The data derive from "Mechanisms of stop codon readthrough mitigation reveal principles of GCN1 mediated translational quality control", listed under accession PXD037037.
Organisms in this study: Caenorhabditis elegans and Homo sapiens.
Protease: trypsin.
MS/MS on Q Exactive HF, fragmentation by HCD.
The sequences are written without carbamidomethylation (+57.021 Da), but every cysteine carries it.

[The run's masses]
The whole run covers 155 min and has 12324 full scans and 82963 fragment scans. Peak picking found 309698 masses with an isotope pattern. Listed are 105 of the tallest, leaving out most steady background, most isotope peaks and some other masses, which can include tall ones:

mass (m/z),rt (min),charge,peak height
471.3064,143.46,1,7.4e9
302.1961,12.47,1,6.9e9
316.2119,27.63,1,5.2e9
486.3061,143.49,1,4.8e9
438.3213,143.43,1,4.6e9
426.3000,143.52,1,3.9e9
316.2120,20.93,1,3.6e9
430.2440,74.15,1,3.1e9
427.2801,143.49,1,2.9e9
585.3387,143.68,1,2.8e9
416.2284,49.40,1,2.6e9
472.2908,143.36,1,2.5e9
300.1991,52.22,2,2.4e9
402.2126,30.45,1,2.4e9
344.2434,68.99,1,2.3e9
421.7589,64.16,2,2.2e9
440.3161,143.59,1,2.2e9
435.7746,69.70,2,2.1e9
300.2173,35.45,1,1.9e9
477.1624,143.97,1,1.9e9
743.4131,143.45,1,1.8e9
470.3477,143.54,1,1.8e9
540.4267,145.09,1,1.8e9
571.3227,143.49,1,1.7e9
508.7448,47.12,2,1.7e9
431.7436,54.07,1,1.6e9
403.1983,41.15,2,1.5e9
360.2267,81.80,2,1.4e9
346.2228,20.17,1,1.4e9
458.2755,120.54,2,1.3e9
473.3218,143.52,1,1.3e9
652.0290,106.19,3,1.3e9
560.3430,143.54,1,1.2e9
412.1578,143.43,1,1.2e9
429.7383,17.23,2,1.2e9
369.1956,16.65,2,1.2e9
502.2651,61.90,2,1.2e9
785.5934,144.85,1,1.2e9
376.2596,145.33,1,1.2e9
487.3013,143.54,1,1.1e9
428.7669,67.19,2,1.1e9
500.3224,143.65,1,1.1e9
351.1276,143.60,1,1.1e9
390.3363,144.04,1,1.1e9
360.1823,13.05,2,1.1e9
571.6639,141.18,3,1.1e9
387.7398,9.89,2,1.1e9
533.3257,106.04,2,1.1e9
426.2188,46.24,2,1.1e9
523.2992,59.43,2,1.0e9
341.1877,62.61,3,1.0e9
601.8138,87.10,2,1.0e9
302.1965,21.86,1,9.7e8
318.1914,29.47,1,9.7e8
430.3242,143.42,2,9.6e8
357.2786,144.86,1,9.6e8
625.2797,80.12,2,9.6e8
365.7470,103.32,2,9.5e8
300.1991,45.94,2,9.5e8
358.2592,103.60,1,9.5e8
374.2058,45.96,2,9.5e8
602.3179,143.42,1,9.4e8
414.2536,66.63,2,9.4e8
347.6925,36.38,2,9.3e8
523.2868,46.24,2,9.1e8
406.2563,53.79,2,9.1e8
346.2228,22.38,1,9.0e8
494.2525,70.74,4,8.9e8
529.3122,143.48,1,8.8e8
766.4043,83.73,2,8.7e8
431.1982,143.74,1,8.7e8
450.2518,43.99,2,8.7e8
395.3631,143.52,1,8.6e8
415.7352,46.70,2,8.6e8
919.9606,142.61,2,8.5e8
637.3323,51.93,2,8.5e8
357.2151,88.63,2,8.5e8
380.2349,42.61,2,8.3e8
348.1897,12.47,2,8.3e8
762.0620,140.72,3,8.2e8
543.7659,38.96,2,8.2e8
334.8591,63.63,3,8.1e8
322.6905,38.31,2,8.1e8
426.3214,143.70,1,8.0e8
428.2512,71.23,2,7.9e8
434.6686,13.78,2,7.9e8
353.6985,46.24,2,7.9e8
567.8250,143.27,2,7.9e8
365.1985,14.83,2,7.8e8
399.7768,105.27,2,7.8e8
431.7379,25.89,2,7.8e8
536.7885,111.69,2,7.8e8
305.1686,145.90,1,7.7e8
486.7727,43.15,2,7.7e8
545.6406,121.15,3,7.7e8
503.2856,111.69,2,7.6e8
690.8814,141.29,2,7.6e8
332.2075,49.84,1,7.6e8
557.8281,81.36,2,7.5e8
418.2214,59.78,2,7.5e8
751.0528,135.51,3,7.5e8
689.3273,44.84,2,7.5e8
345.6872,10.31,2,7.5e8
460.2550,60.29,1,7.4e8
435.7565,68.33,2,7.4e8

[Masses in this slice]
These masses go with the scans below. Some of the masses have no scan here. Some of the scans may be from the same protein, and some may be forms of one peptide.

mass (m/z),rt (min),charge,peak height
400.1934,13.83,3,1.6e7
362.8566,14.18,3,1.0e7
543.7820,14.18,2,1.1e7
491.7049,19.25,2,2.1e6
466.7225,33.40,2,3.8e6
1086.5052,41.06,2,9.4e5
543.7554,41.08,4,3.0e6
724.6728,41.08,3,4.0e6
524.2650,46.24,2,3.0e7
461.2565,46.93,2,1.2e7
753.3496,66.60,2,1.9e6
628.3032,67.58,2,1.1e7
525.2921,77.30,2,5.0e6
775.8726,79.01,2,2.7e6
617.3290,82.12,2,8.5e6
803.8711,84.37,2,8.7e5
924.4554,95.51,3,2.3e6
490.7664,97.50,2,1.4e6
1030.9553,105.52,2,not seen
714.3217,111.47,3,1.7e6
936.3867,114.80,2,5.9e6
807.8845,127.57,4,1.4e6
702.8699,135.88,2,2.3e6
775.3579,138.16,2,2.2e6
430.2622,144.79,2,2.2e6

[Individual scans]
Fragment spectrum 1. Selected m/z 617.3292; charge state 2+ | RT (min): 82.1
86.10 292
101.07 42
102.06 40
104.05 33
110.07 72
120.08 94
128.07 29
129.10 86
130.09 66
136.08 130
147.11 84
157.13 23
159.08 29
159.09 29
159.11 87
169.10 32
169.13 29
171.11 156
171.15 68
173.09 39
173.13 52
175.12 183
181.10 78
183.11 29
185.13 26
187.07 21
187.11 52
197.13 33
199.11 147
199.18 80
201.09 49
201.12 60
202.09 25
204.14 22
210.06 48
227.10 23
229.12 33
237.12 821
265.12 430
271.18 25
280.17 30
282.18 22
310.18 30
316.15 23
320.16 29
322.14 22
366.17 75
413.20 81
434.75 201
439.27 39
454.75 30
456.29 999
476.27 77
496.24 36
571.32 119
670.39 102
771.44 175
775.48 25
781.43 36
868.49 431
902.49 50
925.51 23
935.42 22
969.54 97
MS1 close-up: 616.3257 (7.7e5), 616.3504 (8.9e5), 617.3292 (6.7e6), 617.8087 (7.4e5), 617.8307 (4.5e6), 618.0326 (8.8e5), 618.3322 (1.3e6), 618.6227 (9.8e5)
Proposed peptide: TYTPTVDPALR, confident
Source protein: DNA replication licensing factor MCM7 (mcm-7, O16297)
Fragment ions: y1 175.12, y4 456.29, y5 571.32, y6 670.39, y7 771.44, y8 868.49, y8^2 434.75, y9 969.54, b2 265.12, b3 366.17, y2-NH3 271.18, y4-NH3 439.27, y9-H2O^2 476.27, a2 237.12, AL-CO internal 157.13, PA internal 169.10, TP-CO internal 171.11, TV-CO internal 173.13, TP-H2O internal 181.10, TV-H2O internal 183.11, AL internal 185.13, TP internal 199.11, TV internal 201.12, PAL internal 282.18, TVD internal 316.15, PTVD internal 413.20, immonium L/I 86.10, immonium Y 136.08

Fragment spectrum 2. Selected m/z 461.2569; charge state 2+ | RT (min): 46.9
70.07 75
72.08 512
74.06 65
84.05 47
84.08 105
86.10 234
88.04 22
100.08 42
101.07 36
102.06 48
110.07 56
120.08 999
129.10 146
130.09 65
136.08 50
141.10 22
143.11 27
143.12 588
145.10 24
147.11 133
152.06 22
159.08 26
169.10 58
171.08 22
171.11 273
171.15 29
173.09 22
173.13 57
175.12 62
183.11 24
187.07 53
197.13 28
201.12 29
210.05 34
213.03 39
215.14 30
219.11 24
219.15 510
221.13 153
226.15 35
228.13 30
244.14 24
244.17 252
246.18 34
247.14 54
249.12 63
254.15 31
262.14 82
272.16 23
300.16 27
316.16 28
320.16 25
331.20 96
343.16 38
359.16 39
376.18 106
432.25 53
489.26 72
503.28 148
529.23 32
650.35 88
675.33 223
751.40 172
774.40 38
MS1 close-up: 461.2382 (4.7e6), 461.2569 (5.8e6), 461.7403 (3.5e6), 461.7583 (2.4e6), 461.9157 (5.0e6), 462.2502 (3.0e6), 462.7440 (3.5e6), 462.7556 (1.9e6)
Proposed peptide: AVTFATSPK, confident
Source protein: Puromycin-sensitive aminopeptidase (pam-1, Q4TT88)
Fragment ions: y1 147.11, y2 244.17, y3 331.20, y4 432.25, y5 503.28, y6 650.35, y7 751.40, b2 171.11, b3 272.16, y1-H2O 129.10, y1-NH3 130.09, y2-H2O 226.15, b3-H2O 254.15, a2 143.12, AT-CO internal 145.10, AT internal 173.09, VT-CO internal 173.13, VT-H2O internal 183.11, VT internal 201.12, FA internal 219.11, TF-CO internal 221.13, TF internal 249.12, TFA internal 320.16, immonium P 70.07, immonium V 72.08, immonium T 74.06, immonium K-NH3 84.08, immonium F 120.08

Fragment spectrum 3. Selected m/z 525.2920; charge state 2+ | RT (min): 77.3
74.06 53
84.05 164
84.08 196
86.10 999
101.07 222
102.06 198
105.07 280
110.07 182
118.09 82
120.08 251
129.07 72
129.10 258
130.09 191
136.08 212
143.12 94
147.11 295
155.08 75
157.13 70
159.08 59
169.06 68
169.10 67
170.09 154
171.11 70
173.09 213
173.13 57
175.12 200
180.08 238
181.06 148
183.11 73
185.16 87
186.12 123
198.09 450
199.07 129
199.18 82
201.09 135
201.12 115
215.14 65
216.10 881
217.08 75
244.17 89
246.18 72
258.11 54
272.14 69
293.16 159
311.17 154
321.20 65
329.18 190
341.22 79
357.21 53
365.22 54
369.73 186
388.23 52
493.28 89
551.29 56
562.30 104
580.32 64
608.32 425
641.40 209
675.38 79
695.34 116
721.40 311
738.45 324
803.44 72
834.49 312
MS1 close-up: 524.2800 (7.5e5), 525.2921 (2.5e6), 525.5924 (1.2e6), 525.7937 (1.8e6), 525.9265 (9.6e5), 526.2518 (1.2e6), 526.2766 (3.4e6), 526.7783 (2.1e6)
Proposed peptide: SQLLGYVNR, confident
Source protein: DNA replication licensing factor MCM7 (mcm-7, O16297)
Fragment ions: y1 175.12, y3 388.23, y4 551.29, y5 608.32, y6 721.40, y7 834.49, b2 216.10, b3 329.18, y2-NH3 272.14, b2-H2O 198.09, b2-NH3 199.07, b3-H2O 311.17, LG-CO internal 143.12, LG internal 171.11, immonium Q-NH3 84.05, immonium L/I 86.10, immonium Q 101.07, immonium Y 136.08

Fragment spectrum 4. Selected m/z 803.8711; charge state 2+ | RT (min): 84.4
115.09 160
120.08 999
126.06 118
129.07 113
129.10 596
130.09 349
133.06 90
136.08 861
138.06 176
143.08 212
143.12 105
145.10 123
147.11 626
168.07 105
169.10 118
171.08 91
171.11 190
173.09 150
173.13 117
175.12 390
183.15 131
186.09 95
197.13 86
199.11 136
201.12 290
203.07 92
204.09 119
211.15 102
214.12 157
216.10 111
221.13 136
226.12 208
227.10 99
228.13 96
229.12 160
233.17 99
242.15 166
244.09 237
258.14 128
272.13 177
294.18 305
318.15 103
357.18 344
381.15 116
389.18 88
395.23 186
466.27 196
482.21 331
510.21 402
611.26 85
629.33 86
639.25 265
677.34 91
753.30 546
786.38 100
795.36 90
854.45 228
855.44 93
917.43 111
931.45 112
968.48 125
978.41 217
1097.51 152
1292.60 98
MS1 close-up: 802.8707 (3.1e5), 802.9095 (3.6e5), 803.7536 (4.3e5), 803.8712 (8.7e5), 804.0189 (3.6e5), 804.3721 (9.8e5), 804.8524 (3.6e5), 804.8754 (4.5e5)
Proposed peptide: (pyro)-QNFHENPQYATFK, confident
Source protein: Protein transport protein SEC23 (sec-23, Q9U2Z1)
Fragment ions: y1 147.11, y2 294.18, y3 395.23, y4 466.27, y5 629.33, y7 854.45, y8 968.48, y9 1097.51, b4 510.21, b5 639.25, b6 753.30, b8 978.41, y1-H2O 129.10, y1-NH3 130.09, a4 482.21, p-NH3^2 795.36, AT-CO internal 145.10, AT internal 173.09, EN-CO internal 216.10, PQ internal 226.12, EN internal 244.09, HEN internal 381.15, PQY internal 389.18, immonium F 120.08, immonium Y 136.08

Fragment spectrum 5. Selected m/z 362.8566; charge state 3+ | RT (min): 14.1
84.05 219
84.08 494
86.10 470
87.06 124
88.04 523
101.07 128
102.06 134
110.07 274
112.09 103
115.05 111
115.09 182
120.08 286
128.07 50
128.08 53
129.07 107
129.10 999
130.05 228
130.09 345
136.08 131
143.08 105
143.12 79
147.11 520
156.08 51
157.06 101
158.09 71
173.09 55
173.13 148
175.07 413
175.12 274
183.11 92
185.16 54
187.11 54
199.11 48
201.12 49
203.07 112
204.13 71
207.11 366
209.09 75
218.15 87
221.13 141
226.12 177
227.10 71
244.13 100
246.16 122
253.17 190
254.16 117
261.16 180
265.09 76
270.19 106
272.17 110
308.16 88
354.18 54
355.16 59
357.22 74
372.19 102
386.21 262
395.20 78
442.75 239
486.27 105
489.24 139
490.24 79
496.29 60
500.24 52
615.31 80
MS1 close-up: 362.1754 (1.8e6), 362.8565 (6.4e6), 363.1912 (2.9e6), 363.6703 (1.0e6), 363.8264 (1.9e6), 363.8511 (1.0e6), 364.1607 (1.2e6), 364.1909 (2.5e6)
Proposed peptide: DSLRPEQNK, confident
Source protein: DNA replication licensing factor MCM7 (mcm-7, O16297)
Fragment ions: y1 147.11, y2 261.16, y5 615.31, y5^2 308.16, y6^2 386.21, y7^2 442.75, y8^2 486.27, b2 203.07, y1-H2O 129.10, y1-NH3 130.09, y2-NH3 244.13, y3-NH3 372.19, y4-H2O 500.24, a1 88.04, a2 175.07, PEQ internal 355.16, SLR internal 357.22, LRPE internal 496.29, immonium E-H2O 84.05, immonium K-NH3 84.08, immonium L/I 86.10, immonium N 87.06, immonium Q 101.07, immonium E 102.06, immonium R-NH3 112.09

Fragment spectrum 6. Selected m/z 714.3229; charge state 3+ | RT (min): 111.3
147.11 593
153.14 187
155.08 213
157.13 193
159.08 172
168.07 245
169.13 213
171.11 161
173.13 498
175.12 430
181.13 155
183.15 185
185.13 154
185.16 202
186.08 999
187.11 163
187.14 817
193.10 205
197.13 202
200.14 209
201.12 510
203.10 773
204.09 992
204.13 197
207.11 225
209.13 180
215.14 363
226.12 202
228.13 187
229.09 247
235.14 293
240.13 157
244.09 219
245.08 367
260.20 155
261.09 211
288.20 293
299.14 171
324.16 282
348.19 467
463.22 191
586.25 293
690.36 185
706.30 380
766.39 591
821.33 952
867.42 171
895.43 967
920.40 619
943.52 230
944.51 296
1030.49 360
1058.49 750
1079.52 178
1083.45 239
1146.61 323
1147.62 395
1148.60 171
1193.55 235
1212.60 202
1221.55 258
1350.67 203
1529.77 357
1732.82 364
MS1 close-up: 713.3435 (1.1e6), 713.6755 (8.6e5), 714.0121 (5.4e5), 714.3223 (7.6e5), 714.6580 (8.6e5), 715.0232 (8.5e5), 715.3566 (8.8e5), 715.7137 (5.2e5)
Proposed peptide: IRSFFDEYYVDNEDGSGK, confident
Source protein: DNA replication licensing factor MCM7 (mcm-7, O16297)
Fragment ions: y1 147.11, y2 204.13, y4 348.19, y5 463.22, y7 706.30, y8 821.33, y9 920.40, y10 1083.45, b6 766.39, b7 895.43, b8 1058.49, b9 1221.55, y2-NH3 187.11, a8 1030.49

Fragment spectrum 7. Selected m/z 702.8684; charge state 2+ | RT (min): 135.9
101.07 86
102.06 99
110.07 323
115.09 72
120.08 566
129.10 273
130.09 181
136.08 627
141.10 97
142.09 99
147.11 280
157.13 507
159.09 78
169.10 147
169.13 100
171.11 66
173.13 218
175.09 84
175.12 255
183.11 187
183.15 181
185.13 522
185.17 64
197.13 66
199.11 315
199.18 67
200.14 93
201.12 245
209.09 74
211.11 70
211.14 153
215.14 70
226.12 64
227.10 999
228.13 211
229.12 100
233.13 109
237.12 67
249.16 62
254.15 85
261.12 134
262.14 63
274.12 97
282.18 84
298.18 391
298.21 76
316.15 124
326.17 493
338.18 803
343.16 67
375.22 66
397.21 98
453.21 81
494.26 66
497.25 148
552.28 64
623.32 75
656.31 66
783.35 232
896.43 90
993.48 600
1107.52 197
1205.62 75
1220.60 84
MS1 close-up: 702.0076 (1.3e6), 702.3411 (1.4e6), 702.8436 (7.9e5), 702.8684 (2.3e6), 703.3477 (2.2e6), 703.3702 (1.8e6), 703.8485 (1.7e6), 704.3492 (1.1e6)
Proposed peptide: AILNPLCAVDYR, confident
Source protein: Protein transport protein SEC23 (sec-23, Q9U2Z1)
Fragment ions: y1 175.12, y2 338.18, y3 453.21, y4 552.28, y5 623.32, y6 783.35, y7 896.43, y8 993.48, y8^2 497.25, y9 1107.52, b2 185.13, b3 298.21, a2 157.13, PLCAVD internal 656.31, immonium Y 136.08

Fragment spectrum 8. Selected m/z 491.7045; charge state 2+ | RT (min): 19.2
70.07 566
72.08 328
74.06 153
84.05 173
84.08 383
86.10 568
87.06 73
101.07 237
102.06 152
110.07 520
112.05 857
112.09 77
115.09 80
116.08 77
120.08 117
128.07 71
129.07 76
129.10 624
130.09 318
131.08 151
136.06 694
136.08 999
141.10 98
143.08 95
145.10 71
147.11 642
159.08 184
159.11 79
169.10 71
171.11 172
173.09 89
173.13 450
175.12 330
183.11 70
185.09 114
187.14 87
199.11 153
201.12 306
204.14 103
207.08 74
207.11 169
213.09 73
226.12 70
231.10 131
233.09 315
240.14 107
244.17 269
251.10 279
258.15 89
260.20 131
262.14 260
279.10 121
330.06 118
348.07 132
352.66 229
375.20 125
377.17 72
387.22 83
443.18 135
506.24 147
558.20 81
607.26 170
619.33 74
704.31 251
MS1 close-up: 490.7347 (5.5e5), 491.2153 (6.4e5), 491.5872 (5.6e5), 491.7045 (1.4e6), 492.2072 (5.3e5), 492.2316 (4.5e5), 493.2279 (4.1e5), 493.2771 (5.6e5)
Proposed peptide: YDPTEDDK, fairly confident
Source protein: mRNA-capping enzyme (cel-1, Q17607)
Fragment ions: y1 147.11, y2 262.14, y3 377.17, y5 607.26, y6 704.31, y6^2 352.66, b2 279.10, y1-H2O 129.10, y1-NH3 130.09, a2 251.10, DPTE internal 443.18, PTEDD internal 558.20, immonium P 70.07, immonium T 74.06, immonium E-H2O 84.05, immonium K-NH3 84.08, immonium E 102.06, immonium Y 136.08

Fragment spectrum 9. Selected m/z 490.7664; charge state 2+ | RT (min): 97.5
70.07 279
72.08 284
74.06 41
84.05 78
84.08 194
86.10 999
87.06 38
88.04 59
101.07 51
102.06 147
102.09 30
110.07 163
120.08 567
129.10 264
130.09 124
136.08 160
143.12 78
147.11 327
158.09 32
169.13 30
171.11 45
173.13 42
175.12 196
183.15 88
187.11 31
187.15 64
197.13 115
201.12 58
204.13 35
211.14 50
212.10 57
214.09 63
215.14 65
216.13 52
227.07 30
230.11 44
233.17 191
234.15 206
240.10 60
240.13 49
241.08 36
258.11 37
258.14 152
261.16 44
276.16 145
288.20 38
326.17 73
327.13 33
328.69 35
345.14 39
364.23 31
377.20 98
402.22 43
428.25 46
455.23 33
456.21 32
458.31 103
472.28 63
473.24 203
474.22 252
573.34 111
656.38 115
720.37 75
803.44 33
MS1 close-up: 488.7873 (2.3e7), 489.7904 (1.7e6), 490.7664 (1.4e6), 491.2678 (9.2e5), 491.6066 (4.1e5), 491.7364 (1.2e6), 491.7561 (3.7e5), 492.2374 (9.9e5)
Proposed peptide: LFM(ox)DGLIR, confident
Source protein: mRNA-capping enzyme (cel-1, Q17607)
Fragment ions: y1 175.12, y2 288.20, y4 458.31, y5 573.34, y6 720.37, b2 261.16, y1-NH3 158.09, y6-CH4SO 656.38, y7-CH4SO 803.44, a2 233.17, immonium L/I 86.10, immonium D 88.04, immonium F 120.08

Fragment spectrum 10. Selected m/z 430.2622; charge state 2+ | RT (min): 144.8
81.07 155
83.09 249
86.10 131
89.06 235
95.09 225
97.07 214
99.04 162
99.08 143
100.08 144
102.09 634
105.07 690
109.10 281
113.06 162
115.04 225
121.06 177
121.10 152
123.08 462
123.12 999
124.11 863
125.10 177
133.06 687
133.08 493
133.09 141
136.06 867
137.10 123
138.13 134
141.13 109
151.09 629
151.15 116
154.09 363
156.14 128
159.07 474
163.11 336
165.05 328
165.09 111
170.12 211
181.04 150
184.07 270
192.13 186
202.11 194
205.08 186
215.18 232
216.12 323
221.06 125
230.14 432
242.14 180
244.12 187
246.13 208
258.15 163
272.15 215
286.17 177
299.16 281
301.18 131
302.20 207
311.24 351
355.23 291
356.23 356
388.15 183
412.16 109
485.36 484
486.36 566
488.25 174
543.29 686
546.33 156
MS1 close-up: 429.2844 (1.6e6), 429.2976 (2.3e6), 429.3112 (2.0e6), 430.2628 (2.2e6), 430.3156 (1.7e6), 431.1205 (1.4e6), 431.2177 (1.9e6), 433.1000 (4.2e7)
Proposed peptide: no confident match

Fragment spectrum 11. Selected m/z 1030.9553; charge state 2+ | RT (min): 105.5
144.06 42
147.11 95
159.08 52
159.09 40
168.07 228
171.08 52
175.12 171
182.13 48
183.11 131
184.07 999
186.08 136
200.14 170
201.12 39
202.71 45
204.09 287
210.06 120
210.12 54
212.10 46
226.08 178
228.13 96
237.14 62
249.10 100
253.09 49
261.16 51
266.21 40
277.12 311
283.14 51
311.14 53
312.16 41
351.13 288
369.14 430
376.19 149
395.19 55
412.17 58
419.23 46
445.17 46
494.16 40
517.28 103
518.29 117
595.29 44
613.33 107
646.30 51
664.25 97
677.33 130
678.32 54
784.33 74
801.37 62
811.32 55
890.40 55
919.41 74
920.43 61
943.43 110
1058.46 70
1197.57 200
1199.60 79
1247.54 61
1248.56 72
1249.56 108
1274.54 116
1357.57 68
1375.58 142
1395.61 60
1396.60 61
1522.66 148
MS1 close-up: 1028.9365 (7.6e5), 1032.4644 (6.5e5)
Proposed peptide: FEVYFTTDDAAHETCVR, confident
Source protein: DNA replication licensing factor MCM7 (mcm-7, O16297)
Fragment ions: y1 175.12, y6 801.37, y8 943.43, y9 1058.46, y11 1274.54, y12 1375.58, y13 1522.66, b2 277.12, b3 376.19, y5-H2O 646.30, y6-NH3 784.33, y12-H2O 1357.57

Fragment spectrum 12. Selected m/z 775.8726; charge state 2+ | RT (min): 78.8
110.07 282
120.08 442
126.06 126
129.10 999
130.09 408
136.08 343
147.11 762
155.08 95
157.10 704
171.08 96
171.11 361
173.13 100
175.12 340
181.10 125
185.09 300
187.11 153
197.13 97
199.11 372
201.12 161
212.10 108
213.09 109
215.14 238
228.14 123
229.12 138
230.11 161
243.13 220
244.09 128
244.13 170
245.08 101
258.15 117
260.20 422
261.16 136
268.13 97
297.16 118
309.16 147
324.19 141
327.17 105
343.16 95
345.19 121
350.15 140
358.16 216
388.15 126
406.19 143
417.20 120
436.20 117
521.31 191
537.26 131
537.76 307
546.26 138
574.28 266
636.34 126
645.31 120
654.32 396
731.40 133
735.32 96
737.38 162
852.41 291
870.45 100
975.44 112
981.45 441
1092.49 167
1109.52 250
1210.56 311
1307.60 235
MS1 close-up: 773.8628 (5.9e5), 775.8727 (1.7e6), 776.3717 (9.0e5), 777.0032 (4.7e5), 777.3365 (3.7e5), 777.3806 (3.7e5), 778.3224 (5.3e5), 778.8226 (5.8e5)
Proposed peptide: GVSPTQEDTDNFIK, confident
Source protein: mRNA-capping enzyme (cel-1, Q17607)
Fragment ions: y1 147.11, y2 260.20, y4 521.31, y5 636.34, y6 737.38, y7 852.41, y8 981.45, y9 1109.52, y10 1210.56, y11 1307.60, y11^2 654.32, b2 157.10, b3 244.13, y1-NH3 130.09, y9-NH3 1092.49, y9-H2O^2 546.26, y11-H2O^2 645.31, a2 129.10, PT-CO internal 171.11, PT-H2O internal 181.10, SP internal 185.09, VS internal 187.11, PT internal 199.11, TQ-H2O internal 212.10, TQ internal 230.11, ED internal 245.08, PTQ-H2O internal 309.16, PTQ internal 327.17, immonium F 120.08

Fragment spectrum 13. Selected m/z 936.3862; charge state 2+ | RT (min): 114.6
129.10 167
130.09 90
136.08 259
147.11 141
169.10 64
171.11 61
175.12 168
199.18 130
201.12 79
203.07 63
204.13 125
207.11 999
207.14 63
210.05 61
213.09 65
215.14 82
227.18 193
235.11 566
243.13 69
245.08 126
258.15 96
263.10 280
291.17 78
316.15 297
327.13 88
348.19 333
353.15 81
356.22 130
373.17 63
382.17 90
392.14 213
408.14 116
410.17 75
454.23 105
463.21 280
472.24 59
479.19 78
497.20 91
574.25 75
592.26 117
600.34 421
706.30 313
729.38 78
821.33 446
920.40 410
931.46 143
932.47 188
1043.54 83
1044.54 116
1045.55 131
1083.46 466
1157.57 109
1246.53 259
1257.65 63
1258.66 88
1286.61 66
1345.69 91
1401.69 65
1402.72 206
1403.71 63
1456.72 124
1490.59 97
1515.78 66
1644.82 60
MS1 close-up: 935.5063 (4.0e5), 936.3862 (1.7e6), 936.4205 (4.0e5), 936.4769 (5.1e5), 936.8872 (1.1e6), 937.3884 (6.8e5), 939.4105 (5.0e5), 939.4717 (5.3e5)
Relative to scan 6, the neutral mass is about 269.19 Da lighter. Recurring here: that scan's y1, y2, y4, y5, y7, y8, y9 and y10. Shifted by that mass: scan 6's b6 to 497.20 (b4 here).
Proposed peptide: SFFDEYYVDNEDGSGK, confident
Source protein: DNA replication licensing factor MCM7 (mcm-7, O16297)
Fragment ions: y1 147.11, y2 204.13, y3 291.17, y4 348.19, y5 463.21, y6 592.26, y7 706.30, y8 821.33, y9 920.40, y10 1083.46, y11 1246.53, y13 1490.59, b2 235.11, b3 382.17, b4 497.20, y1-H2O 129.10, y1-NH3 130.09, y6-H2O 574.25, b4-H2O 479.19, a2 207.11, DE internal 245.08, FD internal 263.10, YY internal 327.13, FDE internal 392.14, DEY internal 408.14, FFD internal 410.17, immonium Y 136.08

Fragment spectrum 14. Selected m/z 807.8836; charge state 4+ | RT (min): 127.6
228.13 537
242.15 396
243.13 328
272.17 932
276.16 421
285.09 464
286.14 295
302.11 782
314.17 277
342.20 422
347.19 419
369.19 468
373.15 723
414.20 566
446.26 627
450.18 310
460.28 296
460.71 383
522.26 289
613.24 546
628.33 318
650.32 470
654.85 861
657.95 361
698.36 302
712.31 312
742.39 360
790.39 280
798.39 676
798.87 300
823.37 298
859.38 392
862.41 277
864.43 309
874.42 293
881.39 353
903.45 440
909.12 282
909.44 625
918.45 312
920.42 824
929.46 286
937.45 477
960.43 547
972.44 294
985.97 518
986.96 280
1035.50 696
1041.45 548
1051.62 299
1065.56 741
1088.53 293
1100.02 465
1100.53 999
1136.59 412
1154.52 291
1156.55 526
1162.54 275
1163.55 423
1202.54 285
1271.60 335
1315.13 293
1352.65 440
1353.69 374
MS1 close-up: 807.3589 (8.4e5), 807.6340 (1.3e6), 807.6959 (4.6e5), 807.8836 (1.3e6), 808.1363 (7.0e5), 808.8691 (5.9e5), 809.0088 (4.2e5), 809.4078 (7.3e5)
Proposed peptide: WDAEPSTQLEVNEEDAGRIEHGIGAFGGNK selected as M+2, leaning; WDAEPSTQ(deam)LEVNEEDAGRIEHGIGAFGGNK selected as M+1, doubtful
Source protein: Tetraspanin (tsp-8, Q19983)
Fragment ions for the leading candidate: y5 522.26, y7 650.32, y15^2 742.39, y17^2 864.43, y19^2 985.97, y20^2 1035.50, y21^2 1100.02, y22^2 1156.55, y26^3 909.12, b2 302.11, b3 373.15, y14-NH3^2 698.36, y18-NH3^2 920.42, GIG internal 228.13, IGA internal 242.15, PST internal 286.14, LEV internal 342.20, PSTQ internal 414.20, y21^2 M+1 1100.53

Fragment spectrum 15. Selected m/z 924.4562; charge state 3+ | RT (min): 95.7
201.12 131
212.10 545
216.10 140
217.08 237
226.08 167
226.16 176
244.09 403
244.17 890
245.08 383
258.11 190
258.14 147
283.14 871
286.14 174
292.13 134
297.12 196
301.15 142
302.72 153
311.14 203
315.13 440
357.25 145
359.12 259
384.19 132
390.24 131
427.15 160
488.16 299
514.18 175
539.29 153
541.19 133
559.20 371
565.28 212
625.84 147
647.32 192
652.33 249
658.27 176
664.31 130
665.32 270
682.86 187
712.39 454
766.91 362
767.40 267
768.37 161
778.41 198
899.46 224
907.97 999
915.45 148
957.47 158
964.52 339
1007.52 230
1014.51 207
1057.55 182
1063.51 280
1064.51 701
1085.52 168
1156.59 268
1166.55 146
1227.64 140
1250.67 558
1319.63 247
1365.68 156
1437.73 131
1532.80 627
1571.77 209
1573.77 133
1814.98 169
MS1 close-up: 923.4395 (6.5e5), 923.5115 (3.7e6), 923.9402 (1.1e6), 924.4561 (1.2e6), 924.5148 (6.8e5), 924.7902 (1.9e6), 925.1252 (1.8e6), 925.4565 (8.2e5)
Proposed peptide: DENEAVADIPNAPNAPNAQKPEEIPK, fairly confident
Source protein: Lysine-specific histone demethylase 1 (spr-5, Q9XWP6)
Fragment ions: y2 244.17, y3 357.25, y6 712.39, y11 1250.67, y11^2 625.84, y14 1532.80, y14^2 766.91, y17 1814.98, y17^2 907.97, y18^2 964.52, y20^2 1057.55, b2 245.08, b3 359.12, b4 488.16, b5 559.20, b6 658.27, y2-H2O 226.16, y17-NH3^2 899.46, b5-H2O 541.19, a2 217.08, PN internal 212.10, EN-CO internal 216.10, EN-H2O internal 226.08, EN internal 244.09, PNA internal 283.14, VAD internal 286.14, NEA-H2O internal 297.12, NEA internal 315.13, PNAQK internal 539.29, PNAPNA internal 565.28

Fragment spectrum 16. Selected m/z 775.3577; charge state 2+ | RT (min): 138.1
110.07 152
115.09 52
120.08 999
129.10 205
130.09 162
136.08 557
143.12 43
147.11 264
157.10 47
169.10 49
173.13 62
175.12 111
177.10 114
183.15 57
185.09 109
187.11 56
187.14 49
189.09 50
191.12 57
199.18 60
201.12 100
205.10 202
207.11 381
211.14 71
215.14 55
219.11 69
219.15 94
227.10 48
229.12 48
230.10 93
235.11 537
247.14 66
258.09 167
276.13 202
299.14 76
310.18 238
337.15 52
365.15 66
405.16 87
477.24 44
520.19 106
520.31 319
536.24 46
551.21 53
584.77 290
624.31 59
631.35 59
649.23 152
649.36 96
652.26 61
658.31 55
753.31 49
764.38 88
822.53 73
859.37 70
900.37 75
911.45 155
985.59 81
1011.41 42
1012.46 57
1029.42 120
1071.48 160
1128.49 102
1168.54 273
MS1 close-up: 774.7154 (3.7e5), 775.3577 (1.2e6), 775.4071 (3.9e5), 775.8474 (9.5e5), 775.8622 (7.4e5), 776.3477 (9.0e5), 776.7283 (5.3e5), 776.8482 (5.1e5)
Proposed peptide: YAFPCFDEPIYK, confident
Source protein: Puromycin-sensitive aminopeptidase (pam-1, Q4TT88)
Fragment ions: y1 147.11, y2 310.18, y4 520.31, y5 649.36, y6 764.38, y7 911.45, y8 1071.48, y8^2 536.24, y9 1168.54, y9^2 584.77, y10^2 658.31, b2 235.11, y1-H2O 129.10, y1-NH3 130.09, a2 207.11, PI-CO internal 183.15, AF-CO internal 191.12, PI internal 211.14, AF internal 219.11, EP internal 227.10, PC-CO internal 230.10, PC internal 258.09, FPC internal 405.16, PCFD internal 520.19, PCFDE internal 649.23, immonium F 120.08, immonium Y 136.08

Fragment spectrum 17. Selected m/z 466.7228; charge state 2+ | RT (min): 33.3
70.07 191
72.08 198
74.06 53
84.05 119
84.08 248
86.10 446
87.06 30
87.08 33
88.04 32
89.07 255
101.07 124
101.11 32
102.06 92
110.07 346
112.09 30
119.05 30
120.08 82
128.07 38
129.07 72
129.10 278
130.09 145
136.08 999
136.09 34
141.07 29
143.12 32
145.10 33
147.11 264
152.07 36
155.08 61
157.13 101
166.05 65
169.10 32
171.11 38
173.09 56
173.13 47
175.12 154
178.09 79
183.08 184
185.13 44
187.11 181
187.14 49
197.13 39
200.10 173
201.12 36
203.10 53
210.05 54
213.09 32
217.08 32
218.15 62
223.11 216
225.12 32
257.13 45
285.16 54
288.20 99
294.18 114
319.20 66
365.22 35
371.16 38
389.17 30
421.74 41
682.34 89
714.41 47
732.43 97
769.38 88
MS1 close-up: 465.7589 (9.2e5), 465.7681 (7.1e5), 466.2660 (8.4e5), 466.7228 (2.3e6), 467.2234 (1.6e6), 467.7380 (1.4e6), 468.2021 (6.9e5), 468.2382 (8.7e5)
Proposed peptide: YSSETAFK, confident
Source protein: Tetraspanin (tsp-8, Q19983)
Fragment ions: y1 147.11, y2 294.18, y3 365.22, y6 682.34, y7 769.38, y1-H2O 129.10, y1-NH3 130.09, y4-NH3^2 225.12, a2 223.11, SETA internal 389.17, immonium T 74.06, immonium E-H2O 84.05, immonium K-NH3 84.08, immonium K 101.11, immonium E 102.06, immonium F 120.08, immonium Y 136.08

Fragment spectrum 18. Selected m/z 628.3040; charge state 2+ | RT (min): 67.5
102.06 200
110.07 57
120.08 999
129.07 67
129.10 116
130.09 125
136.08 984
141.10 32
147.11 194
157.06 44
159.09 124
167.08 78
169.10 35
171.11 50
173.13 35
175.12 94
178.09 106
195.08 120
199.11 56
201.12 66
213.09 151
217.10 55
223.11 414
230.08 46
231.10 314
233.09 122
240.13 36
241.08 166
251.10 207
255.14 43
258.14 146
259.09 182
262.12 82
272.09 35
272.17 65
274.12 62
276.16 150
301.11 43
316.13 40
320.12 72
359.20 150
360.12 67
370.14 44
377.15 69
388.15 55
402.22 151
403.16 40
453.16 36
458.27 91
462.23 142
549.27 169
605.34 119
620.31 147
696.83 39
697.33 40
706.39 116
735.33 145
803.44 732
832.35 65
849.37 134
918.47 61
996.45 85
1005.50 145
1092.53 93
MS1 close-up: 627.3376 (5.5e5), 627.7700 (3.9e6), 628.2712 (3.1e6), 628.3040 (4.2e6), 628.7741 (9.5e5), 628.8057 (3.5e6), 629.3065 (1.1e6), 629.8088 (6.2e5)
Proposed peptide: YSSDPTFVSPR, confident
Source protein: DNA replication licensing factor MCM7 (mcm-7, O16297)
Fragment ions: y1 175.12, y2 272.17, y3 359.20, y4 458.27, y5 605.34, y6 706.39, y7 803.44, y7^2 402.22, y8 918.47, y9 1005.50, y10 1092.53, b2 251.10, b4 453.16, y2-NH3 255.14, b2-H2O 233.09, b3-H2O 320.12, a2 223.11, PT-CO internal 171.11, PT internal 199.11, DP internal 213.09, immonium F 120.08, immonium Y 136.08
Further peaks fit a co-eluting peptide: EEFNDASWEK [z=2] - y1 147.11, b2 259.09, y2 276.16, y3 462.23, y4 549.27, y5 620.31, y6 735.33, y7 849.37

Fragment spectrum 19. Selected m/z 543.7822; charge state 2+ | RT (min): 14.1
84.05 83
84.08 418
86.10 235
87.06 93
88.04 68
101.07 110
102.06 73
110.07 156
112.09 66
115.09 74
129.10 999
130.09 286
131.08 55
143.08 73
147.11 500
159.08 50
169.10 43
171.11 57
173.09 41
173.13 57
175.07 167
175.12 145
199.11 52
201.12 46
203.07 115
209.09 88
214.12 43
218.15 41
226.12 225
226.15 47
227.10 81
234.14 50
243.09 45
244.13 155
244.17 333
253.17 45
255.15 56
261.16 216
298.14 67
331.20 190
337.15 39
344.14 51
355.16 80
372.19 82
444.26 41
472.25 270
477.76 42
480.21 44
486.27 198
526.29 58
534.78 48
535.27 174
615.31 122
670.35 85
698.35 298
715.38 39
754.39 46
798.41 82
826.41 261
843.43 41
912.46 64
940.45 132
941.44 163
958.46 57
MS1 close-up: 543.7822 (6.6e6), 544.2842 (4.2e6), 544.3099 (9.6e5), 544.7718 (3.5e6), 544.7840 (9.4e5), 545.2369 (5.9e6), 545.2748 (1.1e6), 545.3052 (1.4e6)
Same neutral mass as scan 5, in a different charge state and at about the same time. The peaks in common include scan 5's b2, y1, y2, y5 and y8^2.
Proposed peptide: DSLRPEQNK, confident
Source protein: DNA replication licensing factor MCM7 (mcm-7, O16297)
Fragment ions: y1 147.11, y2 261.16, y5 615.31, y8^2 486.27, b2 203.07, b4 472.25, b6 698.35, b7 826.41, b8 940.45, y1-H2O 129.10, y1-NH3 130.09, y2-NH3 244.13, y3-NH3 372.19, y6-NH3 754.39, y8-NH3^2 477.76, b3-H2O 298.14, a1 88.04, a2 175.07, a4 444.26, a6 670.35, a7 798.41, a8 912.46, p-H2O^2 534.78, p-NH3^2 535.27, SL-CO internal 173.13, PE-CO internal 199.11, SL internal 201.12, PE-H2O internal 209.09, PE internal 227.10, PEQ-H2O internal 337.15, PEQ internal 355.16, immonium E-H2O 84.05, immonium K-NH3 84.08, immonium L/I 86.10, immonium N 87.06, immonium Q 101.07, immonium E 102.06, immonium R-NH3 112.09

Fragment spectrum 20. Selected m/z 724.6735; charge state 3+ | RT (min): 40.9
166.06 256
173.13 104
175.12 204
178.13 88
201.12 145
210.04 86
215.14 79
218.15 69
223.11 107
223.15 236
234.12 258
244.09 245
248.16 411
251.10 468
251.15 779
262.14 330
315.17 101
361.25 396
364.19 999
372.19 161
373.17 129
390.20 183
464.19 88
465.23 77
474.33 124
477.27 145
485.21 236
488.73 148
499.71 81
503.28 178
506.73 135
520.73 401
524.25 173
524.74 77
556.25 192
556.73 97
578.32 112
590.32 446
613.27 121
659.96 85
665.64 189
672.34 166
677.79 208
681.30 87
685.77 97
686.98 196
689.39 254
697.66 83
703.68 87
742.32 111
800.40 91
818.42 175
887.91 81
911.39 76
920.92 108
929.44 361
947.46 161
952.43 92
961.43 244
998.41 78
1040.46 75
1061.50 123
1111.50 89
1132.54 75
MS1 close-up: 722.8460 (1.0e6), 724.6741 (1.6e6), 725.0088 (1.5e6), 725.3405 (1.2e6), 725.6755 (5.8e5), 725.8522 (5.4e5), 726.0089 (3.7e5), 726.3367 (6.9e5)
Proposed peptide: LHM(ox)DRNEGAANEEVSLQDK, confident
Source protein: DNA replication licensing factor MCM7 (mcm-7, O16297)
Fragment ions: y2 262.14, y3 390.20, y4 503.28, y5 590.32, y6 689.39, y7 818.42, y8 947.46, y9 1061.50, y10 1132.54, y16^2 887.91, y17^2 961.43, b2 251.15, b8^2 485.21, b9 1040.46, b9^2 520.73, b10 1111.50, b10^2 556.25, b11^2 613.27, b12^2 677.79, b13^2 742.32, y3-H2O 372.19, y3-NH3 373.17, y7-H2O 800.40, y8-H2O^2 465.23, y17-H2O^2 952.43, a2 223.15, SL-CO internal 173.13, SL internal 201.12, NE internal 244.09

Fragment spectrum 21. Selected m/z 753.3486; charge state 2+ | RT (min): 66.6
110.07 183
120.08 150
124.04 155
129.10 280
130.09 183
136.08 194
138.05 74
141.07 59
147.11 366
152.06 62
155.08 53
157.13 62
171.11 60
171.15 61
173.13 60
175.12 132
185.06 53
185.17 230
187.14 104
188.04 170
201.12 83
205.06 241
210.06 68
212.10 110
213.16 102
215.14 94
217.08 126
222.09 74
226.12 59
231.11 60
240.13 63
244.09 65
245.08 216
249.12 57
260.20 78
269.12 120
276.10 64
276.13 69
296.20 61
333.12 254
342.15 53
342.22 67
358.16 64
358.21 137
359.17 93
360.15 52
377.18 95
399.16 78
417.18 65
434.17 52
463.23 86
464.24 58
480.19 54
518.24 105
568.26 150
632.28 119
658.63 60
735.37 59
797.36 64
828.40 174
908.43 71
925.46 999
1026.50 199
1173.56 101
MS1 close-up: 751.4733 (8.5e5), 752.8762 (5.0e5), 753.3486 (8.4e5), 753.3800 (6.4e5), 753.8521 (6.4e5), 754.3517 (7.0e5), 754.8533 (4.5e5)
Proposed peptide: GM(ox)QFTPPVNCPNK, confident
Source protein: DNA replication licensing factor MCM7 (mcm-7, O16297)
Fragment ions: y1 147.11, y3 358.21, y4 518.24, y5 632.28, y7 828.40, y8 925.46, y8^2 463.23, y9 1026.50, y10 1173.56, b2 205.06, b3 333.12, b4 480.19, y1-H2O 129.10, y1-NH3 130.09, y8-NH3 908.43, b2-CH4SO 141.07, b3-CH4SO 269.12, PN internal 212.10, FT-H2O internal 231.11, FT internal 249.12, M(ox)Q internal 276.10, QF internal 276.13, QFT-H2O internal 359.17, QFT internal 377.18, PPVNC internal 568.26, immonium F 120.08

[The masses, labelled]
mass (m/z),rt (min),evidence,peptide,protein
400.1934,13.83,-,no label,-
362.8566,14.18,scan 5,DSLRPEQNK,mcm-7
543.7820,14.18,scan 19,DSLRPEQNK,mcm-7
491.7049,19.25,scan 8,YDPTEDDK,cel-1
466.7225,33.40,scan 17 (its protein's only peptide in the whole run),YSSETAFK,tsp-8 (rests on one peptide)
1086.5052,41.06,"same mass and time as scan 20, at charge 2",LHM(ox)DRNEGAANEEVSLQDK,mcm-7
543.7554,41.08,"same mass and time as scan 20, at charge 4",LHM(ox)DRNEGAANEEVSLQDK,mcm-7
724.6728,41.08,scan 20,LHM(ox)DRNEGAANEEVSLQDK,mcm-7
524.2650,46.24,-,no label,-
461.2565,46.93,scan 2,AVTFATSPK,pam-1
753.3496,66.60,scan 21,GM(ox)QFTPPVNCPNK,mcm-7
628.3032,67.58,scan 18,YSSDPTFVSPR,mcm-7
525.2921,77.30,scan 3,SQLLGYVNR,mcm-7
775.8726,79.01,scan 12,GVSPTQEDTDNFIK,cel-1
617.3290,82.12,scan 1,TYTPTVDPALR,mcm-7
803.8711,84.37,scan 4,(pyro)-QNFHENPQYATFK,sec-23
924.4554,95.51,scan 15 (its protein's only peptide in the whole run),DENEAVADIPNAPNAPNAQKPEEIPK,spr-5 (rests on one peptide)
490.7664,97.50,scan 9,LFM(ox)DGLIR,cel-1
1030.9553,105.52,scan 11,FEVYFTTDDAAHETCVR,mcm-7
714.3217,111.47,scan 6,IRSFFDEYYVDNEDGSGK,mcm-7
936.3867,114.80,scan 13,SFFDEYYVDNEDGSGK,mcm-7
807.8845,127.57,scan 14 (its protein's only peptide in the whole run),WDAEPSTQLEVNEEDAGRIEHGIGAFGGNK selected as M+2 (uncertain),tsp-8 (rests on one peptide)
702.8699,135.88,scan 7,AILNPLCAVDYR,sec-23
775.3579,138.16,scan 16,YAFPCFDEPIYK,pam-1
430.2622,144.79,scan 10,no label,-

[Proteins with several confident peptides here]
- Scans 1, 3, 5, 6, 11, 13, 18, 19, 20 and 21: 9 peptides of DNA replication licensing factor MCM7 (mcm-7, O16297). These scans cover residues 17-34, 117-135, 147-163, 210-222, 397-405, 578-588, 604-614 and 652-660 of its 730 residues.
- Scans 2 and 16: 2 peptides of Puromycin-sensitive aminopeptidase (pam-1, Q4TT88). These scans cover residues 212-223 and 257-265 of its 948 residues.
- Scans 4 and 7: 2 peptides of Protein transport protein SEC23 (sec-23, Q9U2Z1). These scans cover residues 72-83 and 728-740 of its 821 residues.
- Scans 8, 9 and 12: 3 peptides of mRNA-capping enzyme (cel-1, Q17607). These scans cover residues 105-118, 187-194 and 249-256 of its 623 residues.
- Scans 14 and 17: 2 peptides of Tetraspanin (tsp-8, Q19983). These scans cover residues 130-137 and 163-192 of its 282 residues.